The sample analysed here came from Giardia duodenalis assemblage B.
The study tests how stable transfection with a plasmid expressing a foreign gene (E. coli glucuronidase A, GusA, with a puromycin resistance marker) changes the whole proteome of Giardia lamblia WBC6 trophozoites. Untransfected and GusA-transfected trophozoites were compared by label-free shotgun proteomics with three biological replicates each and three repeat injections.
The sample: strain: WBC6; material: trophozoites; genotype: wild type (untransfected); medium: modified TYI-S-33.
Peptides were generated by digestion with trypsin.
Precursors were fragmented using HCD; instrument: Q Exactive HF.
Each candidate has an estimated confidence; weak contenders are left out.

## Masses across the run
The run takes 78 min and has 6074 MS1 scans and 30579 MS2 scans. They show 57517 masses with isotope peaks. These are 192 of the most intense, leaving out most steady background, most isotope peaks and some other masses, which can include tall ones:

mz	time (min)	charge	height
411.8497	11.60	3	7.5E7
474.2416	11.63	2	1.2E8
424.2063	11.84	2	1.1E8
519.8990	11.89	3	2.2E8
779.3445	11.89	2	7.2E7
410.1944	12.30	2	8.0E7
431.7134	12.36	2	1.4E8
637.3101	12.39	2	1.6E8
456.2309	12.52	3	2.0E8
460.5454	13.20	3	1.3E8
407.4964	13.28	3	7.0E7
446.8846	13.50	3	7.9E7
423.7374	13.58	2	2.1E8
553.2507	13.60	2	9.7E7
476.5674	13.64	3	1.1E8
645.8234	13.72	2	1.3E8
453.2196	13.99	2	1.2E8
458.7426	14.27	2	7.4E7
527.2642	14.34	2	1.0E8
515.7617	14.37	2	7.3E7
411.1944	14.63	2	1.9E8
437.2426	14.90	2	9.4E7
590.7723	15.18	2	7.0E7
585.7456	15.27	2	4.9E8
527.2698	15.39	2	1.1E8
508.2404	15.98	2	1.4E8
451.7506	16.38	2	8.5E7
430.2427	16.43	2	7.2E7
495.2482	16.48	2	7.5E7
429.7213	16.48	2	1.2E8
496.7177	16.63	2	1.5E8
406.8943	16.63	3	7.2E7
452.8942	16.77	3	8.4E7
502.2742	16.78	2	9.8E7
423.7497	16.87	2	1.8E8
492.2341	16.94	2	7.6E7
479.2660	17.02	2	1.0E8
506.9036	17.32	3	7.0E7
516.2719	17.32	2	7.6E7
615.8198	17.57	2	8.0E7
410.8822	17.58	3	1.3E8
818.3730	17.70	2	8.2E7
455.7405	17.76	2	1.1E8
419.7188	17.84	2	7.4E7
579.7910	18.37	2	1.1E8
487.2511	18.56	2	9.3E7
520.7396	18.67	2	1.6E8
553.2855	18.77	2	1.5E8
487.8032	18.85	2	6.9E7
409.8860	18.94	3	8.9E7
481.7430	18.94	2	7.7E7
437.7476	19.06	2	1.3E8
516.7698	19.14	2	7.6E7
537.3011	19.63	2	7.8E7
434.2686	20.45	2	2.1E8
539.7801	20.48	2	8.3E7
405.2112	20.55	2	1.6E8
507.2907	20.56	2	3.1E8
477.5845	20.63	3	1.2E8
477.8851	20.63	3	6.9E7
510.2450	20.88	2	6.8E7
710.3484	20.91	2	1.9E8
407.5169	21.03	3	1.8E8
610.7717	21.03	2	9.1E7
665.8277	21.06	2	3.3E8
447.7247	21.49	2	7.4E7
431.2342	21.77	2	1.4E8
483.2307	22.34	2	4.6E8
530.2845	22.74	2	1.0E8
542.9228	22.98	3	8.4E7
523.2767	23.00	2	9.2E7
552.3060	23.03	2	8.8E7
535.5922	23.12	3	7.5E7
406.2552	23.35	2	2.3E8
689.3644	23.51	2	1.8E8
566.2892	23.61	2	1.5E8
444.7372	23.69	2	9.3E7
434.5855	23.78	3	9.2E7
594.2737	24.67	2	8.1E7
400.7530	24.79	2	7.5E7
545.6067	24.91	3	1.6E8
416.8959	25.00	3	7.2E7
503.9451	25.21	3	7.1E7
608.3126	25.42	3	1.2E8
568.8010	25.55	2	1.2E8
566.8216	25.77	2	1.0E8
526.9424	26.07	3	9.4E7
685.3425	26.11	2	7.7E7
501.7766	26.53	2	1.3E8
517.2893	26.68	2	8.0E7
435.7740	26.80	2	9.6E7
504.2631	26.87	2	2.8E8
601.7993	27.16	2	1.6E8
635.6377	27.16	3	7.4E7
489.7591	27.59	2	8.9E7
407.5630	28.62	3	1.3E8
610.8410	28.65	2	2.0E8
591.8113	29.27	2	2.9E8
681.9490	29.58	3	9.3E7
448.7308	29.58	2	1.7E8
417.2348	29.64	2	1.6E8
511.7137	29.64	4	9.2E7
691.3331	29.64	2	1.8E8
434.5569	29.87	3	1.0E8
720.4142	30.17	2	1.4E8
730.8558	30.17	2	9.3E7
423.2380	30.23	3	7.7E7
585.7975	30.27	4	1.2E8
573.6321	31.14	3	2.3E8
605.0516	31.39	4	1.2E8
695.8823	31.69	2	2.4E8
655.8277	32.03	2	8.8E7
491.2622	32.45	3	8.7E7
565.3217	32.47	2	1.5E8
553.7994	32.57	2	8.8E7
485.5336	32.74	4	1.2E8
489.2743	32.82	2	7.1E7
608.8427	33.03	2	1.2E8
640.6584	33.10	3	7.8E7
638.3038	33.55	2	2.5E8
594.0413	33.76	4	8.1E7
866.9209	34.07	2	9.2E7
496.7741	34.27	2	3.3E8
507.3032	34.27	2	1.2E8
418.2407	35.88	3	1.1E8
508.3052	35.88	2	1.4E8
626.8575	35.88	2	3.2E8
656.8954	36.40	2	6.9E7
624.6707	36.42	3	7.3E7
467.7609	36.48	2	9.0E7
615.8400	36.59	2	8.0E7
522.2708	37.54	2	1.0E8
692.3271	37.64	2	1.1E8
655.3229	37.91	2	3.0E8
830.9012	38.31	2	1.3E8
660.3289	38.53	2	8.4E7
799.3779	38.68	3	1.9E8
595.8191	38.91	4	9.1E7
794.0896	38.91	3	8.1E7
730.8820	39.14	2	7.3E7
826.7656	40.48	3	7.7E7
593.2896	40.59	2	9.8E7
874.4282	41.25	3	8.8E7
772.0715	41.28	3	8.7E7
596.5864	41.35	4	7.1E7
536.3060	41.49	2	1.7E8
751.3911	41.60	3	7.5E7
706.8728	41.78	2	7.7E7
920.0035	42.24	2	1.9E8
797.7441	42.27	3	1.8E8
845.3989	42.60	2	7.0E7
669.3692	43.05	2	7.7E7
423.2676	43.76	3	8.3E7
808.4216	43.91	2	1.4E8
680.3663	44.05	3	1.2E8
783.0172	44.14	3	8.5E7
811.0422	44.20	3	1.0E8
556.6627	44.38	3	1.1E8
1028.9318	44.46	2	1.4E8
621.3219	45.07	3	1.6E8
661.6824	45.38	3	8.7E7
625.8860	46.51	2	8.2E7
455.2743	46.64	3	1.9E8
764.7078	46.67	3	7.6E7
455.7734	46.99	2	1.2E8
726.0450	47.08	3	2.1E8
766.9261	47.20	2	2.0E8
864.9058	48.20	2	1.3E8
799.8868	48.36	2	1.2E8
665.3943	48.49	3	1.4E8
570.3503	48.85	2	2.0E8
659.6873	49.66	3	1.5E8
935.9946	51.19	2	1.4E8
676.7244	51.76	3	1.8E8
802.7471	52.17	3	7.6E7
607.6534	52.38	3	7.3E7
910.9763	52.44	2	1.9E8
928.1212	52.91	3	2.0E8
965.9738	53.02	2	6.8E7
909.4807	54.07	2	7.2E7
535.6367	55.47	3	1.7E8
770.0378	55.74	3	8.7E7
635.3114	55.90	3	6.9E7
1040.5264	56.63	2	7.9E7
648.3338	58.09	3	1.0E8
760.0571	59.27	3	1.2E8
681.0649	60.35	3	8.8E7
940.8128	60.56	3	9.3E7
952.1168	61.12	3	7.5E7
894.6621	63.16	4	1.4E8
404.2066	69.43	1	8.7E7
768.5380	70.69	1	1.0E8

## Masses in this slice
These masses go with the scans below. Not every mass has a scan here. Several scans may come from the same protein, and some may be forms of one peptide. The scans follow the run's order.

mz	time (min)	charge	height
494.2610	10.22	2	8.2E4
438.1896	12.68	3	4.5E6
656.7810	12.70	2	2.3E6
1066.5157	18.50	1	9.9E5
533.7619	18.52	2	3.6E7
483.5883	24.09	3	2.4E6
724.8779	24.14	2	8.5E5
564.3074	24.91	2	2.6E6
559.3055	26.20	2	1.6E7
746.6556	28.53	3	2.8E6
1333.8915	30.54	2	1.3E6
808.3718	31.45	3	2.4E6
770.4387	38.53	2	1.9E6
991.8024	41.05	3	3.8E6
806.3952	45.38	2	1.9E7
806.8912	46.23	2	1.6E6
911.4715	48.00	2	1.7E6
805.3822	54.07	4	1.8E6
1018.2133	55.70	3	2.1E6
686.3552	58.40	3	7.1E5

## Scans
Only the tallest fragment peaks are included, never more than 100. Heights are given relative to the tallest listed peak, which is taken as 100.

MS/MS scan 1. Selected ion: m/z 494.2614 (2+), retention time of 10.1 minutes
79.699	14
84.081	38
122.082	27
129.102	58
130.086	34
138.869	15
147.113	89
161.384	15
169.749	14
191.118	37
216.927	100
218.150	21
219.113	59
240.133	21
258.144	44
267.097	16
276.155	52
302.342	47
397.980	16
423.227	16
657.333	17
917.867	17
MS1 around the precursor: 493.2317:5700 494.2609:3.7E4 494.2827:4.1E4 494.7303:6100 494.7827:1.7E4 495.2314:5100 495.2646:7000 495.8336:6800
Peak identities: none made
Top hit: unassigned

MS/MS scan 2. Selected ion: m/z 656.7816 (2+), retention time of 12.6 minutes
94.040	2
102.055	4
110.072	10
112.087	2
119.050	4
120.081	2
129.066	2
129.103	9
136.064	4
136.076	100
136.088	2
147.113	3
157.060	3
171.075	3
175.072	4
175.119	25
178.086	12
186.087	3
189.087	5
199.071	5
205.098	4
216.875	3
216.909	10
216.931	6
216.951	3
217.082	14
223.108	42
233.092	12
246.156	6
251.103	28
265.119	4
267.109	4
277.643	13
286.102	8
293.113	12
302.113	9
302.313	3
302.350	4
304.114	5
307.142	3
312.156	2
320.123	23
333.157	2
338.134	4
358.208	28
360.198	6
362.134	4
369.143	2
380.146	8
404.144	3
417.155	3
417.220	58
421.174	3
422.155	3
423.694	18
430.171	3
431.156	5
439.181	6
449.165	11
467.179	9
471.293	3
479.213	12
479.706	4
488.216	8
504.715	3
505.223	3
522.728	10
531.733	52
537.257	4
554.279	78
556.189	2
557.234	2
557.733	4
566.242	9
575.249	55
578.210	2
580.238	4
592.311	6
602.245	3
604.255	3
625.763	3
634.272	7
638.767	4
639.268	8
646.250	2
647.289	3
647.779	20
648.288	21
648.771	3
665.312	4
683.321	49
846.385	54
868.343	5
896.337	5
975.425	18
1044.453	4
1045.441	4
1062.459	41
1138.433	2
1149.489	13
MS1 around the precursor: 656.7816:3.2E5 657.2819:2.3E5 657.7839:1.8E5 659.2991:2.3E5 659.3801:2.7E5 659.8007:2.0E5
Peak identities:
y1 +R 175.119
y2 +A 246.156
y3 +N 360.198
y4 +G 417.220
y5 +H 554.279
y5^2 277.643
y6 +E 683.321
y7 +Y 846.385
y7^2 423.694
y8 +E 975.425
y8^2 488.216
y9 +S 1062.459
y9^2 531.733
y10 +S 1149.489
y10^2 575.249
b2 +YS 251.103
b3 +S 338.134
b4 +E 467.179
b7 +YEH 896.337
b10 +GNA 1138.433
y5-NH3 537.257
y6-H2O 665.312
y6-H2O^2 333.157
y8-H2O^2 479.213
y8-NH3^2 479.706
y9-H2O 1044.453
y9-NH3 1045.441
y9-H2O^2 522.728
y10-H2O^2 566.242
b2-H2O 233.092
b3-H2O 320.123
b4-H2O 449.165
a2 223.108
a4 439.181
a7 868.343
parent-H2O^2 647.779
internal-SS-H2O 157.060
internal-SS 175.072
internal-NA 186.087
internal-SE-CO 189.087
internal-SE-H2O 199.071
internal-SE 217.082
internal-EY-CO 265.119
internal-EH 267.109
internal-SSE-H2O 286.102
internal-EY 293.113
internal-SSE 304.114
internal-SEY-H2O 362.134
internal-SEY 380.146
internal-EYE-H2O 404.144
internal-EYE 422.155
internal-YEH 430.171
imm E 102.055
imm H 110.072
imm R-NH3 112.087
imm Y 136.076
Top hit: YSSEYEHGNAR (99%)
Source protein: Uncharacterized protein (QR46_1563, A0A132NWJ1)

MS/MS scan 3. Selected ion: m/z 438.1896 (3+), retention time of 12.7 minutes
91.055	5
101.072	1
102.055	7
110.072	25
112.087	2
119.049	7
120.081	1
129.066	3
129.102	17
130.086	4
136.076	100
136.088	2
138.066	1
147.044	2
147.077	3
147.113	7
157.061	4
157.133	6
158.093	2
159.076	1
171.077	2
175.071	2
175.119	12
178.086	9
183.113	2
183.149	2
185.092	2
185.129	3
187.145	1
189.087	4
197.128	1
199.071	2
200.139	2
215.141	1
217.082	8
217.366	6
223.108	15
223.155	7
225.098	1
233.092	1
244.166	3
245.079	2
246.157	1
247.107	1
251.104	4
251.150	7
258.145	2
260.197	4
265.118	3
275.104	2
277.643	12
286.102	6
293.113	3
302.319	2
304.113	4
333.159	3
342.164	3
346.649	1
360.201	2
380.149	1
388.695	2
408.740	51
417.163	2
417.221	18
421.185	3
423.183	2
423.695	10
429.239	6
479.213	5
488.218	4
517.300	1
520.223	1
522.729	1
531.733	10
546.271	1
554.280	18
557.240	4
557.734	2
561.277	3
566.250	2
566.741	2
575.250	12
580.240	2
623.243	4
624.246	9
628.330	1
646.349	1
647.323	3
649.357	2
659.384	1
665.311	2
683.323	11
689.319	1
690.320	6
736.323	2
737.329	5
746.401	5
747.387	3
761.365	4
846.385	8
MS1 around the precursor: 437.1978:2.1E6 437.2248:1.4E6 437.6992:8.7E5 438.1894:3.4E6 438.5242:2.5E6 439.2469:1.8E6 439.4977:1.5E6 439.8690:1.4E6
Same neutral mass as scan 2, in a different charge state and at about the same time. The peaks in common include scan 2's y5, y5^2, y6, y7, y7^2, y8^2, y9^2 and y10^2.
Peak identities:
y1 +R 175.119
y2 +A 246.157
y3 +N 360.201
y4 +G 417.221
y5 +H 554.280
y5^2 277.643
y6 +E 683.323
y6^2 342.164
y7 +Y 846.385
y7^2 423.695
y8^2 +E 488.218
y9^2 +S 531.733
y10^2 +S 575.250
b2 +YS 251.104
y1-NH3 158.093
y6-H2O 665.311
y6-H2O^2 333.159
y8-H2O^2 479.213
y9-H2O^2 522.729
y10-H2O^2 566.250
y10-NH3^2 566.741
b2-H2O 233.092
a2 223.108
internal-SS-CO 147.077
internal-SS-H2O 157.061
internal-SS 175.071
internal-SE-CO 189.087
internal-SE-H2O 199.071
internal-SE 217.082
internal-EY-CO 265.118
internal-EY-H2O 275.104
internal-SSE-H2O 286.102
internal-EY 293.113
internal-SSE 304.113
imm E 102.055
imm H 110.072
imm R-NH3 112.087
imm Y 136.076
Top hit: YSSEYEHGNAR (99%)
Source protein: Uncharacterized protein (QR46_1563, A0A132NWJ1)

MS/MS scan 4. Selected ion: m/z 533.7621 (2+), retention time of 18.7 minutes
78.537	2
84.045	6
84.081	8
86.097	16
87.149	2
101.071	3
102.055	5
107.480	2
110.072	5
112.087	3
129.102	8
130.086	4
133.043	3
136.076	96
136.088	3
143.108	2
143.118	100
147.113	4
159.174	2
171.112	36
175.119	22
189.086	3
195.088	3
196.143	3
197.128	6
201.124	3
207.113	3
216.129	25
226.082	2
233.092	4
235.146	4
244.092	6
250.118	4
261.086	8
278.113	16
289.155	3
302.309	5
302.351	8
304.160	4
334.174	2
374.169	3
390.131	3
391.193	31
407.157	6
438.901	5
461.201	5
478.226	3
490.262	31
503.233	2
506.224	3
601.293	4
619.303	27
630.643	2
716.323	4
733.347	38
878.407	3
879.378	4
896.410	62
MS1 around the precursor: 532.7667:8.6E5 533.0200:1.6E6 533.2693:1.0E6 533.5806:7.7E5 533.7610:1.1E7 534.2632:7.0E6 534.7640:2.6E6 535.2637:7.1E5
Peak identities:
y1 +R 175.119
y2 +E 304.160
y3 +S 391.193
y4 +V 490.262
y5 +E 619.303
y6 +N 733.347
y7 +Y 896.410
b2 +AV 171.112
b3 +Y 334.174
y3-NH3 374.169
y5-H2O 601.293
y6-NH3 716.323
y7-H2O 878.407
y7-NH3 879.378
a2 143.118
internal-NE-H2O 226.082
internal-NE 244.092
internal-YN-CO 250.118
internal-YN 278.113
internal-YNE 407.157
internal-VYNE 506.224
imm E-H2O 84.045
imm E 102.055
imm R-NH3 112.087
imm Y 136.076
Top hit: AVYNEVSER (99%)

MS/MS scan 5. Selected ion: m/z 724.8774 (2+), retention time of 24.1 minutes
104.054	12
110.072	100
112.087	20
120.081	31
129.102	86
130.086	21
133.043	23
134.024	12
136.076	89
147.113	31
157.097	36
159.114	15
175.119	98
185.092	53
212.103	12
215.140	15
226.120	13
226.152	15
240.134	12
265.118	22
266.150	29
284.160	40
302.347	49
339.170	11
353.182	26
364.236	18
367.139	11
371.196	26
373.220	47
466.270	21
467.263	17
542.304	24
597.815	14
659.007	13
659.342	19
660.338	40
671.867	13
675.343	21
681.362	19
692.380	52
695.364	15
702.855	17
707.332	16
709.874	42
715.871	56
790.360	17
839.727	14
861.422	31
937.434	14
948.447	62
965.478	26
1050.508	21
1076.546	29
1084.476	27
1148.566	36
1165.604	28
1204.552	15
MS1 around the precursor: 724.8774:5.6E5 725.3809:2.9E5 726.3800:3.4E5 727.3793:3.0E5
Peak identities:
y1 +R 175.119
y3 +PT 373.220
y5 +YR 692.380
y8 +SGE 965.478
y10 +SL 1165.604
y12^2 +PV 681.362
b2 +SP 185.092
b3 +V 284.160
b4 +S 371.196
b10 1076.546
y7-NH3 861.422
y8-NH3 948.447
y10-NH3 1148.566
b3-H2O 266.150
b4-H2O 353.182
b5-H2O 466.270
a2 157.097
parent-H2O^2 715.871
imm R-NH3 112.087
imm Y 136.076
Top hit: SPVSLSGEYRPTR (99%)
Source protein: Uncharacterized protein (QR46_1563, A0A132NWJ1)

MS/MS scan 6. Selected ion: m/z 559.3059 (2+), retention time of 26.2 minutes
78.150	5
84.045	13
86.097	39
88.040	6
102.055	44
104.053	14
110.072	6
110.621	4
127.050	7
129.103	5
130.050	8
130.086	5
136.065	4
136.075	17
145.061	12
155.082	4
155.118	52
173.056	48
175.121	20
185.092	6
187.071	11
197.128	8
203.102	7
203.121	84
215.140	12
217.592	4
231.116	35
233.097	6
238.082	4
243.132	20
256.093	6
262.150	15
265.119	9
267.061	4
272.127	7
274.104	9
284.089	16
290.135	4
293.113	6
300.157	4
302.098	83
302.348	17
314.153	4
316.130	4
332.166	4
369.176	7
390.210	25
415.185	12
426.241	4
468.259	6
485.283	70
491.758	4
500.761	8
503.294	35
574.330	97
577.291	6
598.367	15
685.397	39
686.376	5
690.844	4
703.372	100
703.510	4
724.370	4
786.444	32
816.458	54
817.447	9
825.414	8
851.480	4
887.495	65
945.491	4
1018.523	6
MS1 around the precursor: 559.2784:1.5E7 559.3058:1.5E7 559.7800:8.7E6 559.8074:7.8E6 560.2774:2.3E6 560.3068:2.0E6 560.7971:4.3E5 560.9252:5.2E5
Peak identities:
y1 +R 175.121
y4 +PVN 485.283
y5 +L 598.367
y6 +S 685.397
y7 +T 786.444
y8 +T 887.495
y9 +M 1018.523
b2 +VM 231.116
b3 +T 332.166
y4-NH3 468.259
y9-H2O^2 500.761
b3-H2O 314.153
a2 203.121
internal-TTS-H2O 272.127
internal-TTS 290.135
imm L/I 86.097
imm M 104.053
Top hit: VMTTSLPVNR (99%)
Likely also present: DGELEALQSR, charge 2, m/z 559.28; its peaks: b2 173.056, y2 262.150, b3 302.098, y3 390.210, b4 415.185, y4 503.294, y5 574.330, y6 703.372, y7 816.458

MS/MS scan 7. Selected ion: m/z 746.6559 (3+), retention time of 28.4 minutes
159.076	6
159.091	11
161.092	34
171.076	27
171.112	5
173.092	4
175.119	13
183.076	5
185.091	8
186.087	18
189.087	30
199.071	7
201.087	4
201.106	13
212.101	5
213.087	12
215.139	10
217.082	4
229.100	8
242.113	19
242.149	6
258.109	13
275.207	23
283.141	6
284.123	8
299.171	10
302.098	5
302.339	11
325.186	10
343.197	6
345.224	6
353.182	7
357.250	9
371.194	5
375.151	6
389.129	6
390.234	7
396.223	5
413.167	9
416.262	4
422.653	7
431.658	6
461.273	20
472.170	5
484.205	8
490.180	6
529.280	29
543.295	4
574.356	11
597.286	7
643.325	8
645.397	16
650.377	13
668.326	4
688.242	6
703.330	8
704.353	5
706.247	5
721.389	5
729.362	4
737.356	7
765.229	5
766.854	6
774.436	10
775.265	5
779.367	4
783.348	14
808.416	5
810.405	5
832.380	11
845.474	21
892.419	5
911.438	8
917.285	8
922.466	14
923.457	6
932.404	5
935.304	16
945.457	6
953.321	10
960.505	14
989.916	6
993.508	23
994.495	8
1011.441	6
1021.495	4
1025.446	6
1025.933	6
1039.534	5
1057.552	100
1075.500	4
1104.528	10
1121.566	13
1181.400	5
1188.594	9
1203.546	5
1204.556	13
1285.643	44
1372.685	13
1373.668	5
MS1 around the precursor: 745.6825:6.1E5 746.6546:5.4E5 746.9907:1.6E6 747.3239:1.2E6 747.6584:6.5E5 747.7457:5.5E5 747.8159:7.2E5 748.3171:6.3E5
Peak identities:
y2 +KK 275.207
y3 +D 390.234
y4 +A 461.273
y5 +I 574.356
y6 +A 645.397
y7 +E 774.436
y8 +A 845.474
y9 +D 960.505
y10 +P 1057.552
y10^2 529.280
y11 +M 1188.594
y12 +P 1285.643
y12^2 643.325
y13 +S 1372.685
y14^2 +C[Carbamidomethyl] 766.854
y17^2 +DSE 932.404
y18^2 +D 989.916
y19^2 +A 1025.446
b2 +TS 189.087
b4 +AD 375.151
b5 +D 490.180
b7 +SE 706.247
b9 +C[Carbamidomethyl]S 953.321
b11 +PM 1181.400
y10-H2O 1039.534
b2-H2O 171.076
b3-H2O 242.113
b5-H2O 472.170
b7-H2O 688.242
b9-H2O 935.304
a2 161.092
internal-SA 159.076
internal-SP 185.091
internal-SE-H2O 199.071
internal-PM-CO 201.106
internal-PD 213.087
internal-SE 217.082
internal-PM 229.100
internal-PDA 284.123
internal-ADD 302.098
internal-SADD 389.129
internal-PDAE 413.167
internal-PDAEA 484.205
internal-PDAEAI 597.286
Top hit: TSADDSEC[Carbamidomethyl]SPMPDAEAIADKK (99%)
Likely also present: EAGLQANSGTTALMK, charge 2, m/z 746.38; its peaks: b2 201.087, b3 258.109, b4 371.194, y7 721.389, y9 922.466, y10 993.508, y11 1121.566

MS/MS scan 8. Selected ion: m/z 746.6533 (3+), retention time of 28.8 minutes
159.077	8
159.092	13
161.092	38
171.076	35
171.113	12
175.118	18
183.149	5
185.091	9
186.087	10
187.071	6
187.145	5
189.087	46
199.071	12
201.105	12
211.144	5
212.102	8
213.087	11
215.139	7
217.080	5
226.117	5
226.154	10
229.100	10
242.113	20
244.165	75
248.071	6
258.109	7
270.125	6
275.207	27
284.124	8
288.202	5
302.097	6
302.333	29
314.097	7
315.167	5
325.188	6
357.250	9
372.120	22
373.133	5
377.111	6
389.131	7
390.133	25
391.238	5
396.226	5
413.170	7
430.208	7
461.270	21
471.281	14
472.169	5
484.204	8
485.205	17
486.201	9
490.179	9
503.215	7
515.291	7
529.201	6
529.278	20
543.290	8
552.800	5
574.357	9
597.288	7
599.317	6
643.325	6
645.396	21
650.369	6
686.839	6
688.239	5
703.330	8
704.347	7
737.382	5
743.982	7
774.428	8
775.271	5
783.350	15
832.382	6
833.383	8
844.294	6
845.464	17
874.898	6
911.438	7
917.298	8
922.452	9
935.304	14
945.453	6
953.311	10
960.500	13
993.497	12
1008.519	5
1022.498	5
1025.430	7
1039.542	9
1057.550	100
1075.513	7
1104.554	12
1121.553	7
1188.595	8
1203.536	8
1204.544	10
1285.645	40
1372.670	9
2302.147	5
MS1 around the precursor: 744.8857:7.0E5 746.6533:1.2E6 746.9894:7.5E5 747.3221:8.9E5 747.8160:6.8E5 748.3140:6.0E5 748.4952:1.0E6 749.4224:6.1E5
The same precursor as scan 7 and at about the same time. Recurring here: that scan's y9, y10, y10^2, y11, y12, y12^2, y13 and y19^2.
Peak identities:
y2 +KK 275.207
y4 +AD 461.270
y5 +I 574.357
y6 +A 645.396
y7 +E 774.428
y8 +A 845.464
y9 +D 960.500
y10 +P 1057.550
y10^2 529.278
y11 +M 1188.595
y12 +P 1285.645
y12^2 643.325
y13 +S 1372.670
y13^2 686.839
y16^2 +SEC[Carbamidomethyl] 874.898
y19^2 +ADD 1025.430
b2 +TS 189.087
b5 +ADD 490.179
b9 953.311
y10-H2O 1039.542
b2-H2O 171.076
b3-H2O 242.113
b5-H2O 472.169
b7-H2O 688.239
b9-H2O 935.304
a2 161.092
internal-SA 159.077
internal-SP 185.091
internal-AD 187.071
internal-SE-H2O 199.071
internal-PM-CO 201.105
internal-PD 213.087
internal-SE 217.080
internal-PM 229.100
internal-C[Carbamidomethyl]S 248.071
internal-PDA 284.124
internal-ADD 302.097
internal-ADK 315.167
internal-SEC[Carbamidomethyl] 377.111
internal-SADD 389.131
internal-PDAEA 484.204
internal-PDAEAI 597.288
Top hit: TSADDSEC[Carbamidomethyl]SPMPDAEAIADKK (99%)

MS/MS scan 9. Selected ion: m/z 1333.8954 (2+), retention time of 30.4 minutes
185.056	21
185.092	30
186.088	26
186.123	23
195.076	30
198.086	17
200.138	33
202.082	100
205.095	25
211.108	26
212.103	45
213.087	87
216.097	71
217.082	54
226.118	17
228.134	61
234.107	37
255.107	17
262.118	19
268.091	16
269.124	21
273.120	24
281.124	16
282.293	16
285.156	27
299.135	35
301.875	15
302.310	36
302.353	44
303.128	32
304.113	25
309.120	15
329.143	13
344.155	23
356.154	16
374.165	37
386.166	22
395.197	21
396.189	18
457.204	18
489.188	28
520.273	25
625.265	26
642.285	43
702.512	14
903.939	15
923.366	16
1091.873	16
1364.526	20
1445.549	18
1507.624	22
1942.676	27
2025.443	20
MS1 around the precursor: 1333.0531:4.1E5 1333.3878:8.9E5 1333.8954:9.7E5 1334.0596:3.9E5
Peak identities: none made
Top hit: no confident match

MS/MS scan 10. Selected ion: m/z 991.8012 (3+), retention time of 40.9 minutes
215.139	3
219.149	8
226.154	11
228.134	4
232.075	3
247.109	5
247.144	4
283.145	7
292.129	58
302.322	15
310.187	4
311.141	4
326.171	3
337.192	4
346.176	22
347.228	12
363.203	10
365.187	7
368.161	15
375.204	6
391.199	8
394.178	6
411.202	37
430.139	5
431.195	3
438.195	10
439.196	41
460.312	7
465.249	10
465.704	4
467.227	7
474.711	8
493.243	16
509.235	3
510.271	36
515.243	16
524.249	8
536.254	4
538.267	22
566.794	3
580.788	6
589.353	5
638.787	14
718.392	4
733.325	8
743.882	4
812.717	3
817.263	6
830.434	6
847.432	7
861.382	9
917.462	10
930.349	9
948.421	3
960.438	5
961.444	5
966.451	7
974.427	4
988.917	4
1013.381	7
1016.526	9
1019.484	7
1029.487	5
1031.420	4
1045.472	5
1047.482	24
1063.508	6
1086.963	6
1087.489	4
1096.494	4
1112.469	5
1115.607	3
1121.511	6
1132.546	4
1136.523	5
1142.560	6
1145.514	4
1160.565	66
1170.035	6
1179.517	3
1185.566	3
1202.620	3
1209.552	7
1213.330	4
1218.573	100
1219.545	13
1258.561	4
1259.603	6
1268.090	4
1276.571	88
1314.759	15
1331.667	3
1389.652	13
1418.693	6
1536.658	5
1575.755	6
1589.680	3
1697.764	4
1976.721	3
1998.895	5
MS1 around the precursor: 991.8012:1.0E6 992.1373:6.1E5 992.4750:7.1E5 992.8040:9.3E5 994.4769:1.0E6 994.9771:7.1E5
Peak identities:
y3 +TVK 347.228
y4 +I 460.312
y5 +E 589.353
y6 +E 718.392
y7 +E 847.432
y9 +GD 1019.484
y10 +C[Carbamidomethyl] 1179.517
y11 +P 1276.571
y11^2 638.787
y12 +I 1389.652
y14 +SV 1575.755
y21^2 1121.511
y22^2 +P 1170.035
y23^2 +P 1218.573
y24^2 +V 1268.090
b3 +AGY 292.129
b4 +F 439.196
b5 +V 538.267
y11-H2O 1258.561
y23-H2O^2 1209.552
y24-NH3^2 1259.603
a4 411.202
a5 510.271
internal-GYF 368.161
internal-PC[Carbamidomethyl]GD 430.139
internal-PPGAD 438.195
internal-GYFV 467.227
internal-PPGADA 509.235
Top hit: AGYFVPPGADASHQSVIPC[Carbamidomethyl]GDEEEITVK (99%)

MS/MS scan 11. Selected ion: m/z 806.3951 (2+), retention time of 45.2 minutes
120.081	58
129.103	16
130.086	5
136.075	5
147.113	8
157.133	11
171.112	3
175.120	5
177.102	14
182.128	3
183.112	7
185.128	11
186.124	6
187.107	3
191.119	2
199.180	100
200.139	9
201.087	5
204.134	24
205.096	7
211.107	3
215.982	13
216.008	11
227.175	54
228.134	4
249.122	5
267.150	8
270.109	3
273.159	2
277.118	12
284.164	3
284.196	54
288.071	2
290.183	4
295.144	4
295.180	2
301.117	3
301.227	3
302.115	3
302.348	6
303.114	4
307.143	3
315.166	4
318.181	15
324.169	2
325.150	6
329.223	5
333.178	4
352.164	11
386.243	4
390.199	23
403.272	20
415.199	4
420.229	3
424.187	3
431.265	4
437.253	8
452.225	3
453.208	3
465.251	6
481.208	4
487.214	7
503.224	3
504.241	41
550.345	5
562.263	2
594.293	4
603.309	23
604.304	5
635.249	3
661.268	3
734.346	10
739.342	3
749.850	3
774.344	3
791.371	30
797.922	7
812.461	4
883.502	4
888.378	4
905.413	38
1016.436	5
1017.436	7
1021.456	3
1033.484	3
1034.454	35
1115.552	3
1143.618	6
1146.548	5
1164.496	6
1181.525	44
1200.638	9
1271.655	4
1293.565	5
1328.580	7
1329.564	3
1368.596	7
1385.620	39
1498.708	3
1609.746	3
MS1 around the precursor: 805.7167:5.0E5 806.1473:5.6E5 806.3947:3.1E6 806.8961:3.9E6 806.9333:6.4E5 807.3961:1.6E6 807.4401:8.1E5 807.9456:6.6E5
Peak identities:
y1 +K 147.113
y2 +G 204.134
y3 +E 333.178
y4 +G 390.199
y5 +N 504.241
y6 +V 603.309
y7 +M 734.346
y8 +G 791.371
y9 +N 905.413
y9^2 453.208
y10 +E 1034.454
y11 +F 1181.525
y13 +GF 1385.620
y14 +L 1498.708
y14^2 749.850
b2 +IL 227.175
b3 +G 284.196
b4 +F 431.265
y1-H2O 129.103
y1-NH3 130.086
y2-H2O 186.124
y2-NH3 187.107
y3-H2O 315.166
y5-NH3 487.214
y8-NH3 774.344
y10-NH3 1017.436
y11-NH3 1164.496
y13-NH3 1368.596
a2 199.180
a4 403.272
internal-LG 171.112
internal-GF-CO 177.102
internal-GF 205.096
internal-FE-CO 249.122
internal-FF-CO 267.150
internal-FE 277.118
internal-FF 295.144
internal-ENG 301.117
internal-NGM 303.114
internal-LGF 318.181
internal-GFF 352.164
internal-FFE 424.187
internal-LGFF 465.251
internal-GFFE 481.208
imm F 120.081
Top hit: ILGFFENGMVNGEGK (99%)

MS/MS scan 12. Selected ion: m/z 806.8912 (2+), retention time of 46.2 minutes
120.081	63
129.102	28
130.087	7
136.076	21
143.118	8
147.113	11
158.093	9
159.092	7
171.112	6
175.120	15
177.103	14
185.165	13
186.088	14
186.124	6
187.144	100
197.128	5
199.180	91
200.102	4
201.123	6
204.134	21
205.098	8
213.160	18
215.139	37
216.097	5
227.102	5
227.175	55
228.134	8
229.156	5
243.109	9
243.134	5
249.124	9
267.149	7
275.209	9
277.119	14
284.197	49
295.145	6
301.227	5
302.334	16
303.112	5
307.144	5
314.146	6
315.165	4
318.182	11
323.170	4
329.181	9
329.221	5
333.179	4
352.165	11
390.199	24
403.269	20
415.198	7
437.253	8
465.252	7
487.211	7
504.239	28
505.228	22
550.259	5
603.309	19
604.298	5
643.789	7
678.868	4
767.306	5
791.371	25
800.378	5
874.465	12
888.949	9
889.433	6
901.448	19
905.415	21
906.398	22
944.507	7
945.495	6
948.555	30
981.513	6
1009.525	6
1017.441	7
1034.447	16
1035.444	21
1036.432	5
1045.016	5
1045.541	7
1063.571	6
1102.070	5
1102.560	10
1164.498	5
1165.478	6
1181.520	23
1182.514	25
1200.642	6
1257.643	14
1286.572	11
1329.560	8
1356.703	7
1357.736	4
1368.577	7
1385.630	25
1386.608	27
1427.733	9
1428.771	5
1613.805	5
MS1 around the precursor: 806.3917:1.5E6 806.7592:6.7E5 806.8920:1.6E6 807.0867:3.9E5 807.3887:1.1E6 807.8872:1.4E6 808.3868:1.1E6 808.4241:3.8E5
Relative to scan 11, the neutral mass is about 0.99 Da heavier. Shared peaks include scan 11's b3, y1, y2, y3, y4, y5, y6 and y8. Moved by the same mass: that scan's y9 to 906.398, y10 to 1035.444, y11 to 1182.514, y13 to 1386.608.
Peak identities:
y1 +K 147.113
y2 +G 204.134
y3 +E 333.179
y4 +G 390.199
y5 +N 504.239
y6 +V 603.309
y8 +GM 791.371
y9 +N[Deamidated] 906.398
y10 +E 1035.444
y11 +F 1182.514
y13 +GF 1386.608
b2 +IL 227.175
b3 +G 284.197
y1-H2O 129.102
y1-NH3 130.087
y2-H2O 186.124
y3-H2O 315.165
y5-NH3 487.211
y11-H2O 1164.498
y11-NH3 1165.478
y13-H2O 1368.577
a2 199.180
internal-LGF 318.182
internal-GFF 352.165
internal-LGFF 465.252
imm F 120.081
Top hit: ILGFFEN[Deamidated]GMVNGEGK (98%)

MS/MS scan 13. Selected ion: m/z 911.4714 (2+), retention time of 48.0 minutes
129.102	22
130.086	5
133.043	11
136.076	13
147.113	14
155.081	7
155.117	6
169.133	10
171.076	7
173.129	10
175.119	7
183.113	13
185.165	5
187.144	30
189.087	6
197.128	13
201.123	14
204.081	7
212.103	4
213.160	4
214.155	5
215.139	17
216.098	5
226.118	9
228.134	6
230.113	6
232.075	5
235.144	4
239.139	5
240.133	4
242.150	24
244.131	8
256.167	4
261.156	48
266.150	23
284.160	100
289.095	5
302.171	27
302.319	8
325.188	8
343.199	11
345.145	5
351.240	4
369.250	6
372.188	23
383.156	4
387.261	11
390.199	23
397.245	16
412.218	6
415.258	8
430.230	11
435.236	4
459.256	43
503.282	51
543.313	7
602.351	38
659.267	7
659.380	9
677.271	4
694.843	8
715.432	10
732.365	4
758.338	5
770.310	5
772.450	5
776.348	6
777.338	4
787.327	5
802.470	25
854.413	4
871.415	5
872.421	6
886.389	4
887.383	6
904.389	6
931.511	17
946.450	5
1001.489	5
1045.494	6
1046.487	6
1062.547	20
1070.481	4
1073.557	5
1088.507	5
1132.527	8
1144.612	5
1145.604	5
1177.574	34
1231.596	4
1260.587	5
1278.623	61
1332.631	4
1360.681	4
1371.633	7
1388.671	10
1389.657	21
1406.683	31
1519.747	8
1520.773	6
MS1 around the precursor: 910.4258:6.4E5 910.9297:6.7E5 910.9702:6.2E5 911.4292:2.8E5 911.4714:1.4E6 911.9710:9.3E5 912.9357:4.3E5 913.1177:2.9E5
Peak identities:
y1 +K 147.113
y2 +N 261.156
y3 +E 390.199
y4 +L 503.282
y5 +V 602.351
y6 +I 715.432
y7 +S 802.470
y8 +E 931.511
y9 +M 1062.547
y10 +D 1177.574
y11 +T 1278.623
y12 +Q 1406.683
b2 +IS 201.123
b3 +T 302.171
b4 +L 415.258
b5 +Q 543.313
y1-H2O 129.102
y1-NH3 130.086
y2-NH3 244.131
y3-H2O 372.188
y12-H2O 1388.671
y12-NH3 1389.657
y12-H2O^2 694.843
b2-H2O 183.113
b3-H2O 284.160
b4-H2O 397.245
b8-H2O 872.421
a2 173.129
a4 387.261
internal-ST-H2O 171.076
internal-IV-CO 185.165
internal-TL-CO 187.144
internal-ST 189.087
internal-TL-H2O 197.128
internal-QT-H2O 212.103
internal-IV 213.160
internal-LQ-CO 214.155
internal-TL 215.139
internal-QT 230.113
internal-LQ 242.150
internal-TLQ-H2O 325.188
internal-TLQ 343.199
internal-STLQ 430.230
Top hit: ISTLQTDMESIVLENK at M+1 (99%)
Source protein: Putative Kelch domain protein (QR46_0032, A0A132P0Q5)

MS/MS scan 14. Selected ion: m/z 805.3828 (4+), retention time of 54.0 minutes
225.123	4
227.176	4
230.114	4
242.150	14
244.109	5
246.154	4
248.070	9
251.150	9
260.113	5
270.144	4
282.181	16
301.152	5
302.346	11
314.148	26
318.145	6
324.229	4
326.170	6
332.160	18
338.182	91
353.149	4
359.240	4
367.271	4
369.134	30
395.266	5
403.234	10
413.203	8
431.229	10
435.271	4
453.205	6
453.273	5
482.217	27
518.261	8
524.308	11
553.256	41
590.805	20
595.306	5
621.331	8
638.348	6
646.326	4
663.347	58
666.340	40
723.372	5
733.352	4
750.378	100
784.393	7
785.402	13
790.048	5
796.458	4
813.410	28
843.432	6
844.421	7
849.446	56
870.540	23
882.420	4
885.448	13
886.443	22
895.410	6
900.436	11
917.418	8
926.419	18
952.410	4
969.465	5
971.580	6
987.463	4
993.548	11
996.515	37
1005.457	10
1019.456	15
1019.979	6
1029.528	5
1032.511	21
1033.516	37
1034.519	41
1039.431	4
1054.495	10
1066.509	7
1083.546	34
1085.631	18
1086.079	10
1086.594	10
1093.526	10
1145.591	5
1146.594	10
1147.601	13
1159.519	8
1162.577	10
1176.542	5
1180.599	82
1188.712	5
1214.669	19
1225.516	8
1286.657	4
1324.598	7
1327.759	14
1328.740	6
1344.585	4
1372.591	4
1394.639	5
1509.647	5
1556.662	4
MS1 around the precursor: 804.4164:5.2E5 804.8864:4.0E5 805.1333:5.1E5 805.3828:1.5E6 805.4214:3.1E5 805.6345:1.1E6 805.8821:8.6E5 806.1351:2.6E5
Peak identities:
y2 +YR 338.182
y3 +D 453.205
y5 +PL 663.347
y6 +S 750.378
y7 +V 849.446
y8 +F 996.515
y9 +S 1083.546
y10 +P 1180.599
y10^2 590.805
b3 +AC[Carbamidomethyl]H 369.134
b4 +L 482.217
b5 +A 553.256
b6 +L 666.340
b7 +F 813.410
b8 +S 900.436
b9 +S 987.463
b11 +GD 1159.519
b18^2 926.419
b19^2 +W 1019.456
y5-NH3 646.326
y6-NH3 733.352
y9-NH3 1066.509
y10-H2O 1162.577
b8-H2O 882.420
b9-H2O 969.465
b18-H2O^2 917.418
a6 638.348
internal-GW 244.109
internal-HL 251.150
internal-GDK 301.152
internal-PSF-H2O 314.148
internal-PLD 326.170
internal-PSF 332.160
internal-SPLD 413.203
internal-PSFV 431.229
internal-HLAL 435.271
internal-PSFVS 518.261
Top hit: AC[Carbamidomethyl]HLALFSSGDKFDSGTGWPSFVSPLDYR at M+1 (99%)

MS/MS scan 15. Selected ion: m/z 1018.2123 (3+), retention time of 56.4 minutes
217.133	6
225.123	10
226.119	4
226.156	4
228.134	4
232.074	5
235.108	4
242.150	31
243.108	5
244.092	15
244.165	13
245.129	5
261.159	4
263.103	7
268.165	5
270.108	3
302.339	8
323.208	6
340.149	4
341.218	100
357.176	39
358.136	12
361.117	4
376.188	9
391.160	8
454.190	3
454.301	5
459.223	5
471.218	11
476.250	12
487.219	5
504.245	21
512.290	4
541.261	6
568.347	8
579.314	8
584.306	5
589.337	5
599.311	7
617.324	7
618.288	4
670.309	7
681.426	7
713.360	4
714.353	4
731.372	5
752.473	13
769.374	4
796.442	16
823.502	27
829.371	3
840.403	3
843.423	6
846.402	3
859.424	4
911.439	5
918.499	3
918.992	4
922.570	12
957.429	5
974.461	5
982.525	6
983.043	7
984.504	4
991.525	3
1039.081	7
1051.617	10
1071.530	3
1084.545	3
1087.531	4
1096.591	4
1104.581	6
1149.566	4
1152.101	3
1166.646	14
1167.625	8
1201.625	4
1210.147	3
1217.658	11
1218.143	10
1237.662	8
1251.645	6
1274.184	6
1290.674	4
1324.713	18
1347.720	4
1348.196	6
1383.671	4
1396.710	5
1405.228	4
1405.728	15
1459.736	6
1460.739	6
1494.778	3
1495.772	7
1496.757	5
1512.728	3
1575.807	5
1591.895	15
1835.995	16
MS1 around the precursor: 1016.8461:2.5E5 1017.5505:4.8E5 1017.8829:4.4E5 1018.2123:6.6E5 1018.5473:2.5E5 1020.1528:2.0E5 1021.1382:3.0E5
Peak identities:
y2 +PK 244.165
y3 +P 341.218
y4 +L 454.301
y5 +N 568.347
y6 +L 681.426
y7 +A 752.473
y8 +A 823.502
y9 +V 922.570
y10 +E 1051.617
y11 +D 1166.646
y12 +A 1237.662
y13 +S 1324.713
y16 +PGL 1591.895
y16^2 796.442
y18 +PF 1835.995
y18^2 918.499
y20^2 +LK 1039.081
y21^2 +D 1096.591
y23^2 +NQ 1217.658
y24^2 +I 1274.184
y25^2 +F 1347.720
y26^2 +D 1405.228
b2 +IQ 242.150
b3 +D 357.176
b4 +F 504.245
b5 +I 617.324
b6 +N 731.372
b7 +Q 859.424
b8 +D 974.461
b9 +L 1087.531
b12 +KPF 1459.736
y2-H2O 226.156
y3-H2O 323.208
y22-NH3^2 1152.101
y26-NH3^2 1396.710
y27-NH3^2 1460.739
b2-NH3 225.123
b3-NH3 340.149
b4-NH3 487.219
b5-H2O 599.311
b6-H2O 713.360
b6-NH3 714.353
b8-NH3 957.429
b24-NH3^2 1290.674
a4 476.250
a5 589.337
internal-PF-CO 217.133
internal-IN 228.134
internal-DF-CO 235.108
internal-NQ 243.108
internal-QD 244.092
internal-PF 245.129
internal-FI 261.159
internal-DF 263.103
internal-PGL 268.165
internal-NQD 358.136
internal-DFI 376.188
internal-QDF 391.160
internal-INQD 471.218
internal-PFPGL 512.290
internal-PGLSAD 541.261
y26^2 iso1 1405.728
Top hit: IQDFINQDLKPFPGLSADEVAALNLPPK at M+2 (99%)

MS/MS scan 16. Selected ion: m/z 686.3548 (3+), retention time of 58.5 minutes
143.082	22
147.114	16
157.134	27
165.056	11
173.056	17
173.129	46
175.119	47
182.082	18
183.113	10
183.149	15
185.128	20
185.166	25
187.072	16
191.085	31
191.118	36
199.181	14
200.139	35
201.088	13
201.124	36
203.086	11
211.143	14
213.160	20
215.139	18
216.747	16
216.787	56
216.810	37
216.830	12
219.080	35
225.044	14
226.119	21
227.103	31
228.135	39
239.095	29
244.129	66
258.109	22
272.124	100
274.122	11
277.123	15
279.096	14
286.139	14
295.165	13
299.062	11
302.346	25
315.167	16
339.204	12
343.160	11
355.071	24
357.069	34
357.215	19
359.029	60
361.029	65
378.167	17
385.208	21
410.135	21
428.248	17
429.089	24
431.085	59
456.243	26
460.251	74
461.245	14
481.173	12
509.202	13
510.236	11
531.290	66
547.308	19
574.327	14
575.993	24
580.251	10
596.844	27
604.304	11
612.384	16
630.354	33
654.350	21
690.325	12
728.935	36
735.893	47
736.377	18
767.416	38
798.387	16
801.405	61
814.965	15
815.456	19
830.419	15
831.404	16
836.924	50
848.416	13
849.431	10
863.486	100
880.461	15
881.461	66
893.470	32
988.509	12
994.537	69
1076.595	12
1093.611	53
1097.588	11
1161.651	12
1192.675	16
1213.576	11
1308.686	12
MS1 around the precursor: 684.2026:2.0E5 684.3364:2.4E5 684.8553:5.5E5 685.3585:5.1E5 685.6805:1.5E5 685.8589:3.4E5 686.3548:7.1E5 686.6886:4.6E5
Peak identities:
y1 +R 175.119
y4 +PTS 460.251
y5 +A 531.290
y6 +V 630.354
y7 +H 767.416
y8 +N 881.461
y9 +L 994.537
y10 +V 1093.611
y10^2 547.308
y11 +V 1192.675
y11^2 596.844
y12^2 +D 654.350
y13^2 +Y 735.893
y14^2 +M 801.405
y15^2 +A 836.924
y16^2 +L 893.470
b2 +N[Deamidated]G 173.056
b3 +V 272.124
b4 +L 385.208
b5 +A 456.243
y10-NH3 1076.595
a3 244.129
a4 357.215
a5 428.248
internal-PTS 286.139
internal-YDV 378.167
internal-MYD 410.135
internal-AMYD 481.173
internal-MYDV 509.202
Top hit: N[Deamidated]GVLAMYDVVLNHVAPTSR (98%)

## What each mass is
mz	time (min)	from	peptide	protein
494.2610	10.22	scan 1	unknown	-
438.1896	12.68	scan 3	YSSEYEHGNAR	Uncharacterized protein (A0A132NWJ1)
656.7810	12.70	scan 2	YSSEYEHGNAR	Uncharacterized protein (A0A132NWJ1)
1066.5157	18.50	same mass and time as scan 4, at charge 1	AVYNEVSER	-
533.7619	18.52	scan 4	AVYNEVSER	-
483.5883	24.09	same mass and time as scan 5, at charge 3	SPVSLSGEYRPTR	Uncharacterized protein (A0A132NWJ1)
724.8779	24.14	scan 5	SPVSLSGEYRPTR	Uncharacterized protein (A0A132NWJ1)
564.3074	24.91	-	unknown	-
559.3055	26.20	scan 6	VMTTSLPVNR	-
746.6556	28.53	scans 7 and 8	TSADDSEC[Carbamidomethyl]SPMPDAEAIADKK	-
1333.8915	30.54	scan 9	unknown	-
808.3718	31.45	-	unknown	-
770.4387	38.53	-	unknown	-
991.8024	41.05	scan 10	AGYFVPPGADASHQSVIPC[Carbamidomethyl]GDEEEITVK	-
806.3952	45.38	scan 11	ILGFFENGMVNGEGK	-
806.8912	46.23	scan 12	ILGFFEN[Deamidated]GMVNGEGK	-
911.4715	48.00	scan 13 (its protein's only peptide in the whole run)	ISTLQTDMESIVLENK at M+1	Putative Kelch domain protein (A0A132P0Q5) (rests on one peptide)
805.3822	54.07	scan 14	AC[Carbamidomethyl]HLALFSSGDKFDSGTGWPSFVSPLDYR at M+1	-
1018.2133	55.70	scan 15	IQDFINQDLKPFPGLSADEVAALNLPPK at M+2	-
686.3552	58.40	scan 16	N[Deamidated]GVLAMYDVVLNHVAPTSR	-

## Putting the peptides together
- Scans 2, 3 and 5: 2 peptides of Uncharacterized protein (QR46_1563, A0A132NWJ1). These scans cover residues 149-161 and 248-258 of its 293 residues.